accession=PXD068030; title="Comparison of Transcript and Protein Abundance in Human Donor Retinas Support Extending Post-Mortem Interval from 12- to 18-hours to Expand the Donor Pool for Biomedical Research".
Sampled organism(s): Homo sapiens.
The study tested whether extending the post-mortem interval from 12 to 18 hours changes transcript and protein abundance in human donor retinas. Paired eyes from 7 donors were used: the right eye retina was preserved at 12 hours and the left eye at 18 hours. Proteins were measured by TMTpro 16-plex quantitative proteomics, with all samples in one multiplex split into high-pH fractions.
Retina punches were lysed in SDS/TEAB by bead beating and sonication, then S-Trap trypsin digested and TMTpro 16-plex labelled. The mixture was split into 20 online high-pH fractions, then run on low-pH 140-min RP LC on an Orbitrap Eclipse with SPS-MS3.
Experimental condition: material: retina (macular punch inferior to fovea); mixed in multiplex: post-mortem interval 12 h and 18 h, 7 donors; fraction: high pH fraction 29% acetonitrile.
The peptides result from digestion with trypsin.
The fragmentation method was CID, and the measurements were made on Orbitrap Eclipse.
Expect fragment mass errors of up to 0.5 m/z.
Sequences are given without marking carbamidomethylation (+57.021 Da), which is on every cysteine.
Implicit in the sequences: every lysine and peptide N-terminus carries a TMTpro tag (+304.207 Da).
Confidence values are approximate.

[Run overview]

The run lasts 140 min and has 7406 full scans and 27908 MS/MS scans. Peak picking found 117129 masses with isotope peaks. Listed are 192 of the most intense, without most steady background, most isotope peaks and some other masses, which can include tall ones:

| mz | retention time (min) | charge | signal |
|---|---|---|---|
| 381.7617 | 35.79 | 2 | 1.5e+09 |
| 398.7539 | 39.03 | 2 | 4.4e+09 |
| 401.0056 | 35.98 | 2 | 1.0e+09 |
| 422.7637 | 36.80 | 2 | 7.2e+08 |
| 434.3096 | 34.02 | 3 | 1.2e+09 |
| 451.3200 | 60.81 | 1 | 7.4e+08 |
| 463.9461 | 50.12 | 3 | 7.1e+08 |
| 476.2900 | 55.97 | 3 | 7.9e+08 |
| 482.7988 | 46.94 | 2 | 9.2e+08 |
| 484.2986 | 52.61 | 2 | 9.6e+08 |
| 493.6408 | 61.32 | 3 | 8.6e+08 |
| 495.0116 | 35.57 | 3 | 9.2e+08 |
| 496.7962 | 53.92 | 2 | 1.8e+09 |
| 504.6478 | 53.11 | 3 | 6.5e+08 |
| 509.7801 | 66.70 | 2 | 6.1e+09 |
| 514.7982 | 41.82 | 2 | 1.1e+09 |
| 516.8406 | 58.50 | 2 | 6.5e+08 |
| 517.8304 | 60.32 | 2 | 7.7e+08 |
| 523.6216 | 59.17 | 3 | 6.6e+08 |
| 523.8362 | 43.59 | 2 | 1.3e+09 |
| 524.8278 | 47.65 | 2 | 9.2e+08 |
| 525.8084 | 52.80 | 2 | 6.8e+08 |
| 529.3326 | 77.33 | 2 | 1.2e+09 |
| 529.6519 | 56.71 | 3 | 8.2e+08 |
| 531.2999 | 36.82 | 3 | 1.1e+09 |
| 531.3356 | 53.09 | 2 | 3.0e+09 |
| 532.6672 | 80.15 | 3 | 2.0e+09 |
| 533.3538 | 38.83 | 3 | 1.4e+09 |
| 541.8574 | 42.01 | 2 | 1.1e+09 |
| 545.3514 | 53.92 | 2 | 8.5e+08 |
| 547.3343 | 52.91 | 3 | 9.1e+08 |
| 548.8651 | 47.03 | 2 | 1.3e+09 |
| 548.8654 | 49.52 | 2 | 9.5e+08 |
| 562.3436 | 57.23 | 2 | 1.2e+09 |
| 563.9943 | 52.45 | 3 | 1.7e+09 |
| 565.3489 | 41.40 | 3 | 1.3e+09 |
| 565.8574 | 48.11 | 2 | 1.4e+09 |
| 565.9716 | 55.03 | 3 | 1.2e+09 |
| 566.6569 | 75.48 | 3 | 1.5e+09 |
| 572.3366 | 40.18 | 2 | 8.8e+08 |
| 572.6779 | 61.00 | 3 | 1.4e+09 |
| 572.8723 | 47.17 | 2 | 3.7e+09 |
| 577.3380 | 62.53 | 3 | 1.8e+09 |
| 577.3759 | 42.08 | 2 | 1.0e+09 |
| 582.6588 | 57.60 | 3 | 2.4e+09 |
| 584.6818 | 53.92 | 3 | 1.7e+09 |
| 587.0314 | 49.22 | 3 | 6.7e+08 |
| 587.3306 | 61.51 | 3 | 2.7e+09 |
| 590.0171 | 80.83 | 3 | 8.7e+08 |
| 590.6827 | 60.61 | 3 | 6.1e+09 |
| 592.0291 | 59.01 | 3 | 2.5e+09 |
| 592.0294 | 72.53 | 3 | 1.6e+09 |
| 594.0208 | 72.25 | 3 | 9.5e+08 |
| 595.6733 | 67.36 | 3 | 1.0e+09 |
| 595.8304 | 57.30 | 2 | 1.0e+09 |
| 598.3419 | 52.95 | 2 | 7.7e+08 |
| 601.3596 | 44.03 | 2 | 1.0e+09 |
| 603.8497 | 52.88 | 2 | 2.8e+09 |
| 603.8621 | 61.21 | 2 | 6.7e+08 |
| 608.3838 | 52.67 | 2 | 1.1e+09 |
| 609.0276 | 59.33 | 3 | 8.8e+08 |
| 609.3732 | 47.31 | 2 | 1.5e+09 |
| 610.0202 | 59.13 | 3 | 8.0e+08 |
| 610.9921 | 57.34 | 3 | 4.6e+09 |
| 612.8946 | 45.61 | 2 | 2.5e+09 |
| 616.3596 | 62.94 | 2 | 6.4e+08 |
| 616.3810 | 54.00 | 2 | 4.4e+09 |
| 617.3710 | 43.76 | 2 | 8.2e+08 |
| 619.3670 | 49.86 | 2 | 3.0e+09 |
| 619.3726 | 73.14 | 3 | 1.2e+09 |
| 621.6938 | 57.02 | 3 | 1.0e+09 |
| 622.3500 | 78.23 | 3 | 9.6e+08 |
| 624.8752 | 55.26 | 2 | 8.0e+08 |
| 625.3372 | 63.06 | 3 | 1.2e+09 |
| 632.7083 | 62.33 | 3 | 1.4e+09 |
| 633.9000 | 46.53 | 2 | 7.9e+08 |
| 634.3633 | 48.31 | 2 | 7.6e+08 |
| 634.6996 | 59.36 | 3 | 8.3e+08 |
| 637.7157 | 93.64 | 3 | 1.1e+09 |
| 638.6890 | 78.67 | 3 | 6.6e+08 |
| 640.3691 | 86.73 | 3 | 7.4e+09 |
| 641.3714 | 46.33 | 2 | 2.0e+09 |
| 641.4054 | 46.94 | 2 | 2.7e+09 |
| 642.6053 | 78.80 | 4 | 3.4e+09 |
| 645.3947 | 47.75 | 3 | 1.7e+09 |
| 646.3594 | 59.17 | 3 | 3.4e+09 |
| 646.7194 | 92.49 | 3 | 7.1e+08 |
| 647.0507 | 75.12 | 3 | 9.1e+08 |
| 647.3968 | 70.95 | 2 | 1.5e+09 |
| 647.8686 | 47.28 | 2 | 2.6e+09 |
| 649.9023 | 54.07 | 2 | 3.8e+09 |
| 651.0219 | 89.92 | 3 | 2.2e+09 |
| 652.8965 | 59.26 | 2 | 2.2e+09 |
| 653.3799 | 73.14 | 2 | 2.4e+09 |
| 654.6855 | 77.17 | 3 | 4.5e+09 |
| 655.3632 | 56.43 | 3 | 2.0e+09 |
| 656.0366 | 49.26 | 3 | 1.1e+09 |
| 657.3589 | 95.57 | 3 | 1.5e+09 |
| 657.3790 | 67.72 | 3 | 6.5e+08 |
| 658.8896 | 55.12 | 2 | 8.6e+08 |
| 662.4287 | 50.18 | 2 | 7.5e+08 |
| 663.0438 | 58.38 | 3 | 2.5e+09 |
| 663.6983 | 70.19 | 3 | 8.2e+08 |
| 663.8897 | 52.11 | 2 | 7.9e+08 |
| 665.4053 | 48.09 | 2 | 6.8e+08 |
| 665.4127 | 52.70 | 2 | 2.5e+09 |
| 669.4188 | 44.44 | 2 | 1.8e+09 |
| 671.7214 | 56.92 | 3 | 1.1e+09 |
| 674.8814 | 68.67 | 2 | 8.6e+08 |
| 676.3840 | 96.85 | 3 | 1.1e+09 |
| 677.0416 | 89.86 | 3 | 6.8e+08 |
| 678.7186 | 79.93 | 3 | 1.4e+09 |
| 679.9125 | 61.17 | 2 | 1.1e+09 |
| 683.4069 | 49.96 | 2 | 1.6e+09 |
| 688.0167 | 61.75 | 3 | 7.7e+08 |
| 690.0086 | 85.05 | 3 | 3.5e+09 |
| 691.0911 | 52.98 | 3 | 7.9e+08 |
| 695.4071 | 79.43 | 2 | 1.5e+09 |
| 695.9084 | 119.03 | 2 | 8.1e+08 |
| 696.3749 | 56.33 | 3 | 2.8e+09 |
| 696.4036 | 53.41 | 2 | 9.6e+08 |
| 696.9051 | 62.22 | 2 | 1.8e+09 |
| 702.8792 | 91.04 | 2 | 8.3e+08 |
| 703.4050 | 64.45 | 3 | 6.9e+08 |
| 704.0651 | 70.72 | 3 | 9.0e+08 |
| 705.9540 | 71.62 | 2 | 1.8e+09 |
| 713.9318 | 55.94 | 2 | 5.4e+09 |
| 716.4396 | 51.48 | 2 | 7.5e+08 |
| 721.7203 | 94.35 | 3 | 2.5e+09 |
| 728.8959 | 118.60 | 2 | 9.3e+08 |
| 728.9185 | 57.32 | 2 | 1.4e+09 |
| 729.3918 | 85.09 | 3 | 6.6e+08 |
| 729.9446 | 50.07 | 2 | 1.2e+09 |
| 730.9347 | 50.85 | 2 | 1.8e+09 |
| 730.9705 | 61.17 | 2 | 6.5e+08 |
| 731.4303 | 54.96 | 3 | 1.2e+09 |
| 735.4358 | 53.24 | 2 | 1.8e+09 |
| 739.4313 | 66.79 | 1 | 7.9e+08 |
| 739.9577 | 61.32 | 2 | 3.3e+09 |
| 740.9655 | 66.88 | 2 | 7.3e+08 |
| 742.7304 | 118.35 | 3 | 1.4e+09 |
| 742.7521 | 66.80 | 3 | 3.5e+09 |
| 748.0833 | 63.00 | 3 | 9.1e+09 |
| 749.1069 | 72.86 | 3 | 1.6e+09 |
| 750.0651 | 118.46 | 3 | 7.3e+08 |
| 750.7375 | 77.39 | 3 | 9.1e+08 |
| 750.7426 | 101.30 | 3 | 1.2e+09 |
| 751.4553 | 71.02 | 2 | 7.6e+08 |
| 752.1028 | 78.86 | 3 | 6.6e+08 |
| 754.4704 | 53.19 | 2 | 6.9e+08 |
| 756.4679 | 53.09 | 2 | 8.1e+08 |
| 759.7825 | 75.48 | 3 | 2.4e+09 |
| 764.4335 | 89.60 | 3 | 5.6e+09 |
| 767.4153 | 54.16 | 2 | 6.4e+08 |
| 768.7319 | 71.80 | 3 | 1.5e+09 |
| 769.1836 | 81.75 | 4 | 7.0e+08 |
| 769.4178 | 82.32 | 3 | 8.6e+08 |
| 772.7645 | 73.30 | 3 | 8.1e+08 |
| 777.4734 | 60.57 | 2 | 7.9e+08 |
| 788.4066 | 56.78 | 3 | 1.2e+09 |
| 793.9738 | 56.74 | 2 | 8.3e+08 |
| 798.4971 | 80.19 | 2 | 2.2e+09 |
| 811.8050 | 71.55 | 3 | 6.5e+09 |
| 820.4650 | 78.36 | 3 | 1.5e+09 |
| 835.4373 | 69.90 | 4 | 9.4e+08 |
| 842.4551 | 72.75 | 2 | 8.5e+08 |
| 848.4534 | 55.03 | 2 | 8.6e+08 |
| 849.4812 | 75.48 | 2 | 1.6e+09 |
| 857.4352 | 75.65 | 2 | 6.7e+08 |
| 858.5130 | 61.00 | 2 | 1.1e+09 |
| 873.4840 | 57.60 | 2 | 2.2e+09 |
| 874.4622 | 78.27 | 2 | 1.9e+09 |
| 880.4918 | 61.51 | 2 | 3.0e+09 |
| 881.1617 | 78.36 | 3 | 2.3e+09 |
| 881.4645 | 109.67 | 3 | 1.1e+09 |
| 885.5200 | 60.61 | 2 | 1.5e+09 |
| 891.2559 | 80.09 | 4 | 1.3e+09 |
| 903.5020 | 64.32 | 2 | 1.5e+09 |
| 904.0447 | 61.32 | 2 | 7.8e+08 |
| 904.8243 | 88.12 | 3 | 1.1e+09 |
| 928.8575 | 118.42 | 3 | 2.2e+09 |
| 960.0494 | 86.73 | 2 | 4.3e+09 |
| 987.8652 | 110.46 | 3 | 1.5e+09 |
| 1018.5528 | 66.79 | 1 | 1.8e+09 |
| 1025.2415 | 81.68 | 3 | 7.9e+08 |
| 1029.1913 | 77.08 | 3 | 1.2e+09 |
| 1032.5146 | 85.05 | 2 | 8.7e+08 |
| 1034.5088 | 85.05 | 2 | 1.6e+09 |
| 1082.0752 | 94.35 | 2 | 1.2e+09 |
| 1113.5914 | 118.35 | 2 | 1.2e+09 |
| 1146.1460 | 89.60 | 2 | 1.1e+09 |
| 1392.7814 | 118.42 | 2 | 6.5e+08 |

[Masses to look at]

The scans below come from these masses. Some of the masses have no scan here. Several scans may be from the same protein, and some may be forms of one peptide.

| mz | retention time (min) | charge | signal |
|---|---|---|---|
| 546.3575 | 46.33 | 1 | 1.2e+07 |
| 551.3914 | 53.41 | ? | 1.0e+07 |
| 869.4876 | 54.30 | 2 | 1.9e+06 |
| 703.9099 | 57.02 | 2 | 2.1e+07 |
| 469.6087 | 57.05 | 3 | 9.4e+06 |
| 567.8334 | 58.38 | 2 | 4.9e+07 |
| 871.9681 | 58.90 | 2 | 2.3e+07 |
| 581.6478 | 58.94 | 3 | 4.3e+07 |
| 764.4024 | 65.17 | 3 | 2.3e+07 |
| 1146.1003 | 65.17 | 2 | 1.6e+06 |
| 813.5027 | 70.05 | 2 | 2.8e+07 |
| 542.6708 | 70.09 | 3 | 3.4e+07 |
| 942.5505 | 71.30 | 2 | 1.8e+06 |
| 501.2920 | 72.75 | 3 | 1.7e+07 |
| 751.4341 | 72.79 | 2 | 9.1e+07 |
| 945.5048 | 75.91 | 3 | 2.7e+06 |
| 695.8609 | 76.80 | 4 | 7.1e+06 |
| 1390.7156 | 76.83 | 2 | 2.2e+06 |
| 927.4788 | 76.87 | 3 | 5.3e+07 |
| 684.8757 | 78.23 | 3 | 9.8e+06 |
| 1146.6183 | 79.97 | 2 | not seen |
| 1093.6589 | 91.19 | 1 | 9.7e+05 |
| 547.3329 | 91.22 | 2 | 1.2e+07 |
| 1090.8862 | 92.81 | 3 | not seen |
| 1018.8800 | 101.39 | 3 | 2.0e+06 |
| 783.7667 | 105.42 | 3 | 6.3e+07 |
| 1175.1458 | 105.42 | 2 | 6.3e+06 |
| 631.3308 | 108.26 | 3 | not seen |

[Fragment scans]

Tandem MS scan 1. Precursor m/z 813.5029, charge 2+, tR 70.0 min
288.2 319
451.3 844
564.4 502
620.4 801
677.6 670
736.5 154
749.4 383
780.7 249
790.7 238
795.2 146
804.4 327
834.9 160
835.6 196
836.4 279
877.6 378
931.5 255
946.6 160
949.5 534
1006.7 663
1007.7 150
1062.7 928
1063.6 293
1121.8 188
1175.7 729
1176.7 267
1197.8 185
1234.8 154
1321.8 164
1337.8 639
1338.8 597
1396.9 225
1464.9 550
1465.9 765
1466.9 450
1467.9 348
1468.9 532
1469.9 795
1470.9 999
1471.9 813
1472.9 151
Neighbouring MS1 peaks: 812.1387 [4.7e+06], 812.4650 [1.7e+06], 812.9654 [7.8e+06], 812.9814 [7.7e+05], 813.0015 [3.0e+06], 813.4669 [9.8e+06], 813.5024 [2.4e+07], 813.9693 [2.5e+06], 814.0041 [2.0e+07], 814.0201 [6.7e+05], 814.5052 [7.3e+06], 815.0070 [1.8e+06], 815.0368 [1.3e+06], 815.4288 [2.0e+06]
Peptide candidates:
1. SLDESILLK, probability 99%
From: Hexokinase-2 (HK2, P52789)
Ions assigned: 1062.7 -> b7, 451.3 -> y1, 620.4 -> b3, 1175.7 -> b8, 677.6 -> y3, 1006.7 -> y6, 949.5 -> b6, 564.4 -> y2, 749.4 -> b4, 877.6 -> y5, 804.4 -> precursor-18^2+, 1063.6 -> b7 iso1, 836.4 -> b5, 1176.7 -> b8 iso1, 931.5 -> b6-18, 790.7 -> y4, 1121.8 -> y7, 1234.8 -> y8, 1007.7 -> y6 iso1

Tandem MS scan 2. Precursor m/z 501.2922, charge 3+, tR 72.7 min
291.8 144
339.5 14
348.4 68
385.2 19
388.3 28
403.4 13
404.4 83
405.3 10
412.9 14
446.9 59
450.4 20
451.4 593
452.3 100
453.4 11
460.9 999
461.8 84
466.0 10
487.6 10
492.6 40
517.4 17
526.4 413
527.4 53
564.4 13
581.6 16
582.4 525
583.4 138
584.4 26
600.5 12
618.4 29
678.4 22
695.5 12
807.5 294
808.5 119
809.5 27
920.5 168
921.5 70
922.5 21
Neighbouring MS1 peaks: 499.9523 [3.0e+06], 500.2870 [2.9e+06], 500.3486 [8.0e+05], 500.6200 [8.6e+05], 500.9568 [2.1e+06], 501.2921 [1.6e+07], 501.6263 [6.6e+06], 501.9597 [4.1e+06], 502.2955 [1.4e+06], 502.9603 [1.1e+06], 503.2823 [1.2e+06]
Peptide candidates:
1. MLEEIMK, probability 98%
From: Fibrinogen gamma chain (FGG, P02679)
Ions assigned: 460.9 -> b5^2+, 451.4 -> y1, 582.4 -> y2, 526.4 -> b6^2+, 807.5 -> b4, 920.5 -> b5, 291.8 -> y2^2+, 583.4 -> y2 iso1, 808.5 -> b4 iso1, 452.3 -> y1 iso1, 404.4 -> b4^2+, 921.5 -> b5 iso1, 348.4 -> y3^2+, 678.4 -> b3

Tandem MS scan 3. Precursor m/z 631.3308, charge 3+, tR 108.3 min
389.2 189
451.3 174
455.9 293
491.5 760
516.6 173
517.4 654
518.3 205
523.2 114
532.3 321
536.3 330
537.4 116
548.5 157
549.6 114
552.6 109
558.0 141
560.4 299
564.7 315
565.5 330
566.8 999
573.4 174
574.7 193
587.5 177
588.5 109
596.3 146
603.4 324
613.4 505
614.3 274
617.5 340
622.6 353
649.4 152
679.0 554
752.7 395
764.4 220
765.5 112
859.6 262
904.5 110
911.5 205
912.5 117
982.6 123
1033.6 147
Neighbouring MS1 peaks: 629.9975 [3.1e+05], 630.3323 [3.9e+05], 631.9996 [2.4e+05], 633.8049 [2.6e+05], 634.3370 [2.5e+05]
Peptide candidates:
1. SELFEAFDLFDVR, probability 99%
From: Guanine nucleotide exchange factor VAV3 (VAV3, Q9UKW4)
Ions assigned: 491.5 -> b6^2+, 679.0 -> b9^2+, 613.4 -> b8-18^2+, 752.7 -> b10^2+, 622.6 -> b8^2+, 536.3 -> y4, 564.7 -> b7^2+, 859.6 -> b12^2+, 764.4 -> y6, 911.5 -> y7, 389.2 -> y3, 649.4 -> y5, 982.6 -> y8, 912.5 -> y7 iso1, 537.4 -> y4 iso1, 765.5 -> y6 iso1

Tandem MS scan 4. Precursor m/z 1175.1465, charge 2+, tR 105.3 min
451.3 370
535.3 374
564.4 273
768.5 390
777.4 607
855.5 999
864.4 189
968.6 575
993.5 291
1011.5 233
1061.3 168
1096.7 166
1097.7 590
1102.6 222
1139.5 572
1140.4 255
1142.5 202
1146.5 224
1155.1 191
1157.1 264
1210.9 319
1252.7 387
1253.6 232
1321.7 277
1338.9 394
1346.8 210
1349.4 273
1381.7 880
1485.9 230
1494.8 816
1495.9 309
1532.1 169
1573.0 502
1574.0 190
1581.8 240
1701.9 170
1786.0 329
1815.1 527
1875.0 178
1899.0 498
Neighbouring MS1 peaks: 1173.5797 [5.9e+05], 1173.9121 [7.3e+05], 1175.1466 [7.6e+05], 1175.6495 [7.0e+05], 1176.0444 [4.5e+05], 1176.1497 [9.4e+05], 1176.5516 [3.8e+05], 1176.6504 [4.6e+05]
Peptide candidates:
1. DDLESFQLEISGFLK, probability 99%
From: Protein FAM98B (FAM98B, Q52LJ0)
Ions assigned: 855.5 -> y5, 1381.7 -> b9, 1494.8 -> b10, 777.4 -> b4, 1097.7 -> y7, 968.6 -> y6, 1139.5 -> b7, 1815.1 -> y13, 1573.0 -> y11, 1899.0 -> b14, 1338.9 -> y9, 768.5 -> y4, 1252.7 -> b8, 535.3 -> b2, 451.3 -> y1, 1786.0 -> b13, 1210.9 -> y8, 1495.9 -> b10 iso1, 993.5 -> b6-18, 1321.7 -> y9-17, 564.4 -> y2, 1140.4 -> b7 iso1, 1581.8 -> b11, 1011.5 -> b6, 1253.6 -> b8 iso1, 1485.9 -> y10, 1574.0 -> y11 iso1, 864.4 -> b5, 1701.9 -> y12

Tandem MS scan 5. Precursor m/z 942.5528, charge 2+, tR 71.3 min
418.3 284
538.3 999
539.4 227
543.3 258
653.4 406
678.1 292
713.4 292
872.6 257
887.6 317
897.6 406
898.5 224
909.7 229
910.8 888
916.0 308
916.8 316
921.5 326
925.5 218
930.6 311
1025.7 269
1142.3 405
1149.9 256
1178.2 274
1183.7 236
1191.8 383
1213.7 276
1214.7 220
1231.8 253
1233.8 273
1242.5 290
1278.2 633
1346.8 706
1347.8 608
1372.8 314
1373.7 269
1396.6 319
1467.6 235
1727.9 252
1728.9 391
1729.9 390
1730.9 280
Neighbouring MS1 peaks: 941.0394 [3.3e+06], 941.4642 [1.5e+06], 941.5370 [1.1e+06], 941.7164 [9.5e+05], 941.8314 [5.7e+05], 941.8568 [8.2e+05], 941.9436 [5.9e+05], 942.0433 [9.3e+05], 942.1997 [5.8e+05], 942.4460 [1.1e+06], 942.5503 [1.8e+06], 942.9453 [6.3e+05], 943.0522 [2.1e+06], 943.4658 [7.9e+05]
Peptide candidates:
1. LQGVLDSTLN(deam)SK, probability 30%
2. none of these, probability 70%
From: Calcium-dependent secretion activator 1 (CADPS, Q9ULU8), if the peptide is right
Ions assigned: 538.3 -> y2, 1346.8 -> b10, 1347.8 -> b10 iso1, 653.4 -> y3, 930.6 -> b6, 418.3 -> b1, 1213.7 -> b9-18, 1231.8 -> b9, 539.4 -> y2 iso1

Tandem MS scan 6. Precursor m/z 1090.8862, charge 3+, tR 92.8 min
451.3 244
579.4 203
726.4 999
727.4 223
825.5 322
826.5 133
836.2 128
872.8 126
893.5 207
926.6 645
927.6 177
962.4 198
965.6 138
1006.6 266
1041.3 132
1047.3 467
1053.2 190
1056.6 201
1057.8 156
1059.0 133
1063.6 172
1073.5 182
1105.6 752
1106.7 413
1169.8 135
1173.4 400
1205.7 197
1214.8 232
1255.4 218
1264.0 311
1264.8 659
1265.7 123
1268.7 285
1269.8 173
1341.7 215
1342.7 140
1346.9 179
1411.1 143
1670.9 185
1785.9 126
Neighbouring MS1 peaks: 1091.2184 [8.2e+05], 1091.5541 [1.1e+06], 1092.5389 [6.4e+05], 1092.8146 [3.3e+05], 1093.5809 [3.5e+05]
Peptide candidates:
1. ANQQFLVYCEIDGSGN(deam)GWTVFQK, probability 95%
From: Fibrinogen gamma chain (FGG, P02679)
Ions assigned: 726.4 -> y3, 1105.6 -> b7, 926.6 -> y5, 1106.7 -> b7 iso1, 1173.4 -> b18^2+, 825.5 -> y4, 1264.0 -> b20-18^2+, 1268.7 -> b8, 1006.6 -> b6, 451.3 -> y1, 1214.8 -> b19-18^2+, 727.4 -> y3 iso1, 1341.7 -> y9, 893.5 -> b5 or b12^2+, 579.4 -> y2, 1670.9 -> b11, 1346.9 -> b21^2+, 927.6 -> y5 iso1, 1269.8 -> b8 iso1, 1411.1 -> b22^2+, 1342.7 -> y9 iso1, 965.6 -> b14^2+, 1169.8 -> y7, 826.5 -> y4 iso1, 836.2 -> b11^2+, 1785.9 -> b12

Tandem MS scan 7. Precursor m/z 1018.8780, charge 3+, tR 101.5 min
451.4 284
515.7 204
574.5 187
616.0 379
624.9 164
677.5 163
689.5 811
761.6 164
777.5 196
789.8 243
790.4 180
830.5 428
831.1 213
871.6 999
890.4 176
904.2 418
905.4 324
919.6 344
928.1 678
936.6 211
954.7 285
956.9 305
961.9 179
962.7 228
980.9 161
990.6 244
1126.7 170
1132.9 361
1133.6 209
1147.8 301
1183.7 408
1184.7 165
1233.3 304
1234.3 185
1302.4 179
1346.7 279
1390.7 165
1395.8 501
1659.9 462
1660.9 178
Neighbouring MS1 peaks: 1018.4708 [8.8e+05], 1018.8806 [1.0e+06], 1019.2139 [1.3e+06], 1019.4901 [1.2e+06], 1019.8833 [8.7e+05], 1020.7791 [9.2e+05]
Peptide candidates:
1. DPLFLTGVTFPSEYPIYEETK, probability 90%
From: Inositol polyphosphate 4-phosphatase type II (INPP4B, O15327)
Ions assigned: 689.5 -> b10-18^2+, 1395.8 -> b10, 1659.9 -> y11, 830.5 -> y11^2+, 904.2 -> y12^2+, 1183.7 -> y7, 1147.8 -> b8, 954.7 -> y13^2+, 451.4 -> y1, 1346.7 -> y8, 936.6 -> b14^2+, 777.5 -> b4, 574.5 -> b8^2+, 790.4 -> b12^2+, 1660.9 -> y11 iso1, 890.4 -> b5, 1184.7 -> y7 iso1, 624.9 -> b9^2+

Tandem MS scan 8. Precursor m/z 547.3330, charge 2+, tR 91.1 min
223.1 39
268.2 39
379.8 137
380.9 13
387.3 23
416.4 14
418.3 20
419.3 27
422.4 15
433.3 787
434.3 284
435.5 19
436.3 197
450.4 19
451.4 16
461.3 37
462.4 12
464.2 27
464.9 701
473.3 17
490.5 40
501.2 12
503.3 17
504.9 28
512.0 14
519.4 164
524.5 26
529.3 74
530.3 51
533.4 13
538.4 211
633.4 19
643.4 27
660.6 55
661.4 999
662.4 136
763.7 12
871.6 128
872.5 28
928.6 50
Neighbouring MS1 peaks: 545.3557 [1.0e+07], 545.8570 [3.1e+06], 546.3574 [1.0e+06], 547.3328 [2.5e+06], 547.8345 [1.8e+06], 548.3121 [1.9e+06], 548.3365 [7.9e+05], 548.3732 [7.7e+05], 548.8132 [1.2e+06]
Peptide candidates:
1. GVSLPLGF, probability 98%
From: Hexokinase-2 (HK2, P52789)
Ions assigned: 661.4 -> b4, 433.3 -> y4, 434.3 -> y4 iso1, 538.4 -> precursor-18^2+, 662.4 -> b4 iso1, 871.6 -> b6, 928.6 -> b7, 223.1 -> y2, 461.3 -> b2, 872.5 -> b6 iso1, 643.4 -> b4-18, 462.4 -> b2 iso1

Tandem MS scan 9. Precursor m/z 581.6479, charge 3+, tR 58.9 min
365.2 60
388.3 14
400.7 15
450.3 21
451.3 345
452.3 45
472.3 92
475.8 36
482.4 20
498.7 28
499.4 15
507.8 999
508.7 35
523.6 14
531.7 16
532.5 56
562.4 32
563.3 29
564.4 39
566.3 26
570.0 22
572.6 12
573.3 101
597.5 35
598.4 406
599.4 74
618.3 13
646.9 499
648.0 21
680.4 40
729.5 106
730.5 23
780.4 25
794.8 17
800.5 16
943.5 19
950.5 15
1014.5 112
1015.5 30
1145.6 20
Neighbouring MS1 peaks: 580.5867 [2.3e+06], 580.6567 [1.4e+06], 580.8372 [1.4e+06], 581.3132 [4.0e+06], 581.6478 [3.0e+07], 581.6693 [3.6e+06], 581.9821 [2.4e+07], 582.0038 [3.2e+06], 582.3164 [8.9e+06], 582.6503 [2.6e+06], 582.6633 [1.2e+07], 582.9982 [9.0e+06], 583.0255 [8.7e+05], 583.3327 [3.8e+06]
Peptide candidates:
1. TSTADYAMFK, probability 99%
From: Fibrinogen gamma chain (FGG, P02679)
Ions assigned: 507.8 -> b7^2+, 646.9 -> b9^2+, 598.4 -> y2, 451.3 -> y1, 1014.5 -> b7, 729.5 -> y3, 573.3 -> b8^2+, 472.3 -> b6^2+, 599.4 -> y2 iso1, 365.2 -> y3^2+, 452.3 -> y1 iso1, 564.4 -> b8-18^2+, 1015.5 -> b7 iso1, 780.4 -> b5, 730.5 -> y3 iso1, 1145.6 -> b8, 943.5 -> b6, 800.5 -> y4

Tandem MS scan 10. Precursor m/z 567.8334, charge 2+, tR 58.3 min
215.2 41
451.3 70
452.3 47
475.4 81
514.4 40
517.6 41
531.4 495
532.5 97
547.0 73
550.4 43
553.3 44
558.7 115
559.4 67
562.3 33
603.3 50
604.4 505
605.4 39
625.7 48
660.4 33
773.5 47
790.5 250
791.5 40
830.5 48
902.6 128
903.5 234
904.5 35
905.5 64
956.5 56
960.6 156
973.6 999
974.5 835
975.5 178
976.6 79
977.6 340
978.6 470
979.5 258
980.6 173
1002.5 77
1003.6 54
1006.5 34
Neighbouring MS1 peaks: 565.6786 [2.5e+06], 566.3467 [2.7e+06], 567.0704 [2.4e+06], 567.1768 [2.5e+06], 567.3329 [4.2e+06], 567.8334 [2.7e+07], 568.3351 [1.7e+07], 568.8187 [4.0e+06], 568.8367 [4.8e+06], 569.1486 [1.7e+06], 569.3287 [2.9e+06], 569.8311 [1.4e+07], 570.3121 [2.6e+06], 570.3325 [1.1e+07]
Peptide candidates:
1. GLEWLGR, probability 50%
2. GLEWIGR, probability 50%
From: Immunoglobulin heavy variable 6-1 (IGHV6-1, A0A0B4J1U7) (or a close relative)
Ions assigned (best match): 604.4 -> b3, 531.4 -> y4, 790.5 -> b4, 903.5 -> b5, 960.6 -> b6, 558.7 -> precursor-18^2+, 532.5 -> y4 iso1, 475.4 -> b2, 773.5 -> y6, 215.2 -> y2-17, 791.5 -> b4 iso1, 605.4 -> b3 iso1, 904.5 -> b5 iso1, 660.4 -> y5

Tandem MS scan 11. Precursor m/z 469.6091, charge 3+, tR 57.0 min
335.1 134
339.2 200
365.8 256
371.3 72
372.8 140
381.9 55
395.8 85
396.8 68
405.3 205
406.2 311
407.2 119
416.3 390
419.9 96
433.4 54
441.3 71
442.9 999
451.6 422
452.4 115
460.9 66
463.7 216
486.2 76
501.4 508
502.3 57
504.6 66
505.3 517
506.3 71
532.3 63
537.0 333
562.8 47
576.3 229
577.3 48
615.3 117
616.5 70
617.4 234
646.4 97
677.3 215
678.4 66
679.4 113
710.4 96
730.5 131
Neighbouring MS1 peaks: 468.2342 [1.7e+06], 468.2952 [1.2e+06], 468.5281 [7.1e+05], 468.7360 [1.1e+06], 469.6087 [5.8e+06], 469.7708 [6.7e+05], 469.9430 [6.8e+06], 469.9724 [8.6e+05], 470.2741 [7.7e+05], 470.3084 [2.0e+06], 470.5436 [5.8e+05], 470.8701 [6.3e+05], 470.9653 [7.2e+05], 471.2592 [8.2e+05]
Peptide candidates:
1. GAALITAVACR, probability 99%
From: Hexokinase-2 (HK2, P52789)
Ions assigned: 442.9 -> b7-18^2+, 505.3 -> y4, 501.4 -> b8^2+, 416.3 -> b6^2+, 537.0 -> b9^2+, 406.2 -> y3, 365.8 -> b5^2+, 617.4 -> b4, 576.3 -> y5, 463.7 -> precursor-18^3+, 677.3 -> y6, 405.3 -> a2, 339.2 -> y6^2+, 335.1 -> y2, 730.5 -> b5, 407.2 -> y3 iso1, 395.8 -> y7^2+, 486.2 -> b3-18, 506.3 -> y4 iso1, 678.4 -> y6 iso1, 433.4 -> b2, 577.3 -> y5 iso1

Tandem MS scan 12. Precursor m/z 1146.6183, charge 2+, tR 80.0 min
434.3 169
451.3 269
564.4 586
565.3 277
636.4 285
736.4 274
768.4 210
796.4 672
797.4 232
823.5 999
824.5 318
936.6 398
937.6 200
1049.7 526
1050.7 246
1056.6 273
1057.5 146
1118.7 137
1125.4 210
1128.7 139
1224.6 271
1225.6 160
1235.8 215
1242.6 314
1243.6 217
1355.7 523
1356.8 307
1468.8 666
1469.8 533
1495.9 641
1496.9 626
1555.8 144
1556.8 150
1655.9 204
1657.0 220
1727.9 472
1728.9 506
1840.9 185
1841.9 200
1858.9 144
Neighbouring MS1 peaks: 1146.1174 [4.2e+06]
Peptide candidates:
1. EMACPYSVLISGDIK via the M+1 peak, probability 99%
From: Protein FAM98B (FAM98B, Q52LJ0)
Ions assigned: 823.5 -> y5, 796.4 -> b4, 1468.8 -> b10, 1495.9 -> y11, 1496.9 -> y11 iso1, 564.4 -> y2, 1469.8 -> b10 iso1, 1049.7 -> y7, 1355.7 -> b9, 1728.9 -> b13 iso1, 1727.9 -> b13, 936.6 -> y6, 824.5 -> y5 iso1, 1242.6 -> b8, 1356.8 -> b9 iso1, 636.4 -> b3, 565.3 -> b2, 736.4 -> y4, 1056.6 -> b6, 1224.6 -> b8-18, 451.3 -> y1, 1050.7 -> y7 iso1, 797.4 -> b4 iso1, 1657.0 -> y12 iso1, 1243.6 -> b8 iso1, 1235.8 -> y9, 768.4 -> a4, 1125.4 -> b7-18, 1655.9 -> y12, 1841.9 -> b14 iso1, 937.6 -> y6 iso1, 1840.9 -> b14, 434.3 -> b1, 1225.6 -> b8-18 iso1, 1556.8 -> b11 iso1, 1057.5 -> b6 iso1, 1555.8 -> b11

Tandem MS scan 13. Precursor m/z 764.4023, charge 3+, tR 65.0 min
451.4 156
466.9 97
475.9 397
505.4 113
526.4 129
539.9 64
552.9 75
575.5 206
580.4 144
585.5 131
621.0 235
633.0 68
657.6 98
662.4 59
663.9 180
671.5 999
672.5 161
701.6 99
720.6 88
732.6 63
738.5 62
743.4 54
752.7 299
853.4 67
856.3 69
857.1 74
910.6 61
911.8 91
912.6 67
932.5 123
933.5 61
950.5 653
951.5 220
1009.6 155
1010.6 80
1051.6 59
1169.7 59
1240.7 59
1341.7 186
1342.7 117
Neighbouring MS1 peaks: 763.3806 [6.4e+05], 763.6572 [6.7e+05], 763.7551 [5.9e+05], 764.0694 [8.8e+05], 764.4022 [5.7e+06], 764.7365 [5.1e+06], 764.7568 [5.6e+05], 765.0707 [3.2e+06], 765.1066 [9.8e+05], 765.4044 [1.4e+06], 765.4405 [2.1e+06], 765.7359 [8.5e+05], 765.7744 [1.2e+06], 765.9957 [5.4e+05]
Peptide candidates:
1. MLPTYVCATPDGTEK, probability 99%
From: Hexokinase-2 (HK2, P52789)
Ions assigned: 671.5 -> b9^2+, 950.5 -> y6, 475.9 -> y6^2+, 621.0 -> b8^2+, 951.5 -> y6 iso1, 1341.7 -> b9, 451.4 -> y1, 1009.6 -> b6, 580.4 -> y2, 585.5 -> b7^2+, 526.4 -> y7^2+, 932.5 -> y6-18, 1342.7 -> b9 iso1, 505.4 -> b6^2+, 1010.6 -> b6 iso1, 552.9 -> y8-18^2+, 856.3 -> b13^2+, 633.0 -> y9-18^2+, 853.4 -> y5, 738.5 -> y4, 910.6 -> b5, 1169.7 -> b7, 1240.7 -> b8, 1051.6 -> y7, 662.4 -> b9-18^2+

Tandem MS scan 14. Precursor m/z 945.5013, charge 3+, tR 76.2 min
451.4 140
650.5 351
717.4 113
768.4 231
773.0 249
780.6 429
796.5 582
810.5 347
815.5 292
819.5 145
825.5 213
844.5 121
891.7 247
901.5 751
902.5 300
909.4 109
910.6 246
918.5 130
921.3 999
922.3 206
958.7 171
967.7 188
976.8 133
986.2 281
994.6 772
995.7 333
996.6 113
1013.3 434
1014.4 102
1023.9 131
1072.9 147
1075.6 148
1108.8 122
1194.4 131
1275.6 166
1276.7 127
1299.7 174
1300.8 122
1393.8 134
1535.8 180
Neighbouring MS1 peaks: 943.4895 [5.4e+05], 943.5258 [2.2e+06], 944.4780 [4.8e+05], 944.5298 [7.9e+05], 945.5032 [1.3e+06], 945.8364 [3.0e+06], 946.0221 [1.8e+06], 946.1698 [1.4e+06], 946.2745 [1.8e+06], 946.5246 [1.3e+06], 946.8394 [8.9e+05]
Peptide candidates:
1. LASFSPSPPSPYPTTVGPVESSGLR, probability 90%
From: Transmembrane protein 209 (TMEM209, Q96SK2)
Ions assigned: 921.3 -> y18^2+, 994.6 -> b7, 901.5 -> y9, 1013.3 -> y20^2+, 780.6 -> y15^2+, 650.5 -> y13^2+, 810.5 -> b5, 995.7 -> b7 iso1, 902.5 -> y9 iso1, 768.4 -> b12^2+, 967.7 -> b16^2+, 1535.8 -> b12, 1299.7 -> y13, 958.7 -> b16-18^2+, 1275.6 -> b10, 451.4 -> y9^2+, 1276.7 -> b10 iso1, 1300.8 -> y13 iso1, 844.5 -> y8

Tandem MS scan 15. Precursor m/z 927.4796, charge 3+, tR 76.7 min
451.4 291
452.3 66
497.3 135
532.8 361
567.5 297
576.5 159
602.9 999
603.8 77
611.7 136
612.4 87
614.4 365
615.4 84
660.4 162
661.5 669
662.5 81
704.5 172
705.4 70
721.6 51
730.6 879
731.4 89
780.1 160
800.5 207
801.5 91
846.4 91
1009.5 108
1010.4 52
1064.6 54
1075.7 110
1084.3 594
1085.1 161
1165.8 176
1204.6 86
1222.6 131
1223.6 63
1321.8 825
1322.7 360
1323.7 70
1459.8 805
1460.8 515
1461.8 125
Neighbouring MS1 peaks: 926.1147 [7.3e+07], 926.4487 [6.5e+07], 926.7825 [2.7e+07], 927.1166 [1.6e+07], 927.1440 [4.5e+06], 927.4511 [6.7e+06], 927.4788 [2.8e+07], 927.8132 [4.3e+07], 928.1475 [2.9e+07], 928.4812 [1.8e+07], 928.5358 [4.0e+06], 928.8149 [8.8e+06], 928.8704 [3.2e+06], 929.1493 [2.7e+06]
Peptide candidates:
1. GTLQCEASAVPSAEFQWYK, probability 99%
From: Neurotrimin (NTM, Q9P121)
Ions assigned: 602.9 -> b9-18^2+ or y6^2+, 730.6 -> y9^2+, 1321.8 -> b10, 1459.8 -> y9, 661.5 -> b10^2+, 1084.3 -> b17^2+, 1460.8 -> y9 iso1, 614.4 -> y2, 532.8 -> b7^2+, 1322.7 -> b10 iso1, 451.4 -> y1, 800.5 -> y3, 1165.8 -> b18^2+, 704.5 -> b4, 780.1 -> y10^2+ or b13-18^2+, 576.5 -> b3, 611.7 -> b9^2+, 497.3 -> b6^2+, 1222.6 -> b9, 1075.7 -> y5, 801.5 -> y3 iso1, 846.4 -> b5-18, 1204.6 -> y6, 615.4 -> y2 iso1, 705.4 -> b4 iso1, 452.3 -> y1 iso1, 1223.6 -> b9 iso1, 1064.6 -> b7, 721.6 -> y9-18^2+

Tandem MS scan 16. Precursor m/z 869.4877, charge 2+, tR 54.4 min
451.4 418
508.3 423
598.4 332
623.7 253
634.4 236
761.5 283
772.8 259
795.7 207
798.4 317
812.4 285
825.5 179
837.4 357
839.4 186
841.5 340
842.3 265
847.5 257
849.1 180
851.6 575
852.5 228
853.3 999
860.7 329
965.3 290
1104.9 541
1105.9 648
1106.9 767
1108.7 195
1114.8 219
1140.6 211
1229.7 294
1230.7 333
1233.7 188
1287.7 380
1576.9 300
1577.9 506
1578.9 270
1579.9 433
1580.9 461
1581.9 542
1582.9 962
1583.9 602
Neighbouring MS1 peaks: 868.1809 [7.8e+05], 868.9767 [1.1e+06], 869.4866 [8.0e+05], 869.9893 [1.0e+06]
Peptide candidates:
1. SLENQTYFK, probability 90%
From: A-kinase anchor protein 9 (AKAP9, Q99996)
Ions assigned: 451.4 -> y1, 1287.7 -> b8, 598.4 -> y2, 860.7 -> precursor-18^2+, 761.5 -> y3, 634.4 -> b3, 1140.6 -> b7, 1233.7 -> y7

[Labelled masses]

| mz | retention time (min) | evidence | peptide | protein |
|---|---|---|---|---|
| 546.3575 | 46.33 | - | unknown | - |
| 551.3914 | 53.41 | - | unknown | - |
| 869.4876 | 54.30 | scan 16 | SLENQTYFK | AKAP9 |
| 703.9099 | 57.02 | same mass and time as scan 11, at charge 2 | GAALITAVACR | HK2 |
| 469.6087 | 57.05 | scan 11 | GAALITAVACR | HK2 |
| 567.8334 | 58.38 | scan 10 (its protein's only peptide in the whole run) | GLEWLGR (I or L uncertain) | IGHV6-1 (or a close relative) (rests on one peptide) |
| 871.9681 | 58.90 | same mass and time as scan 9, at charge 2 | TSTADYAMFK | FGG |
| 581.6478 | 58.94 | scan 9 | TSTADYAMFK | FGG |
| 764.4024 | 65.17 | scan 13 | MLPTYVCATPDGTEK | HK2 |
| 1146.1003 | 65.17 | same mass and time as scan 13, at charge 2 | MLPTYVCATPDGTEK | HK2 |
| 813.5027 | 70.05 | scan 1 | SLDESILLK | HK2 |
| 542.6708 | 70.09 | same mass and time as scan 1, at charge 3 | SLDESILLK | HK2 |
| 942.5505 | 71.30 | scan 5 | LQGVLDSTLN(deam)SK (only a guess) | CADPS, if the peptide is right |
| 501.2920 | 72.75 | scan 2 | MLEEIMK | FGG |
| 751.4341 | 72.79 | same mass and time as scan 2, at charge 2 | MLEEIMK | FGG |
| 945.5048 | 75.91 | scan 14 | LASFSPSPPSPYPTTVGPVESSGLR | TMEM209 |
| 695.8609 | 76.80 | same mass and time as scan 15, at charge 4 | GTLQCEASAVPSAEFQWYK | NTM |
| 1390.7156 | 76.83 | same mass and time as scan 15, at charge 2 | GTLQCEASAVPSAEFQWYK | NTM |
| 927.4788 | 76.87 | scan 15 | GTLQCEASAVPSAEFQWYK | NTM |
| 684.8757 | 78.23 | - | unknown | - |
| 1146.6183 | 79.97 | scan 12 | EMACPYSVLISGDIK via the M+1 peak | FAM98B |
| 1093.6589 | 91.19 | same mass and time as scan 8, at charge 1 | GVSLPLGF | HK2 |
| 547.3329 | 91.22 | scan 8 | GVSLPLGF | HK2 |
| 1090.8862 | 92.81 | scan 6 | ANQQFLVYCEIDGSGN(deam)GWTVFQK | FGG |
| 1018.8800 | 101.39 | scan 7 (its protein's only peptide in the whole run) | DPLFLTGVTFPSEYPIYEETK | INPP4B (rests on one peptide) |
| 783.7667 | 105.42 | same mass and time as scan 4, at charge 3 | DDLESFQLEISGFLK | FAM98B |
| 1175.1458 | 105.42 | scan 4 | DDLESFQLEISGFLK | FAM98B |
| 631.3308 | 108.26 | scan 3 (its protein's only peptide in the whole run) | SELFEAFDLFDVR | VAV3 (rests on one peptide) |

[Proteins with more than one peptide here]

- Scans 1, 8, 11 and 13: 4 peptides of Hexokinase-2 (HK2, P52789). These scans cover residues 511-525, 593-600, 610-618 and 900-910 of its 917 residues.
- Scans 2, 6 and 9: 3 peptides of Fibrinogen gamma chain (FGG, P02679). These scans cover residues 115-121, 200-222 and 283-292 of its 453 residues.
- Scans 4 and 12: 2 peptides of Protein FAM98B (FAM98B, Q52LJ0). These scans cover residues 75-104 of its 433 residues.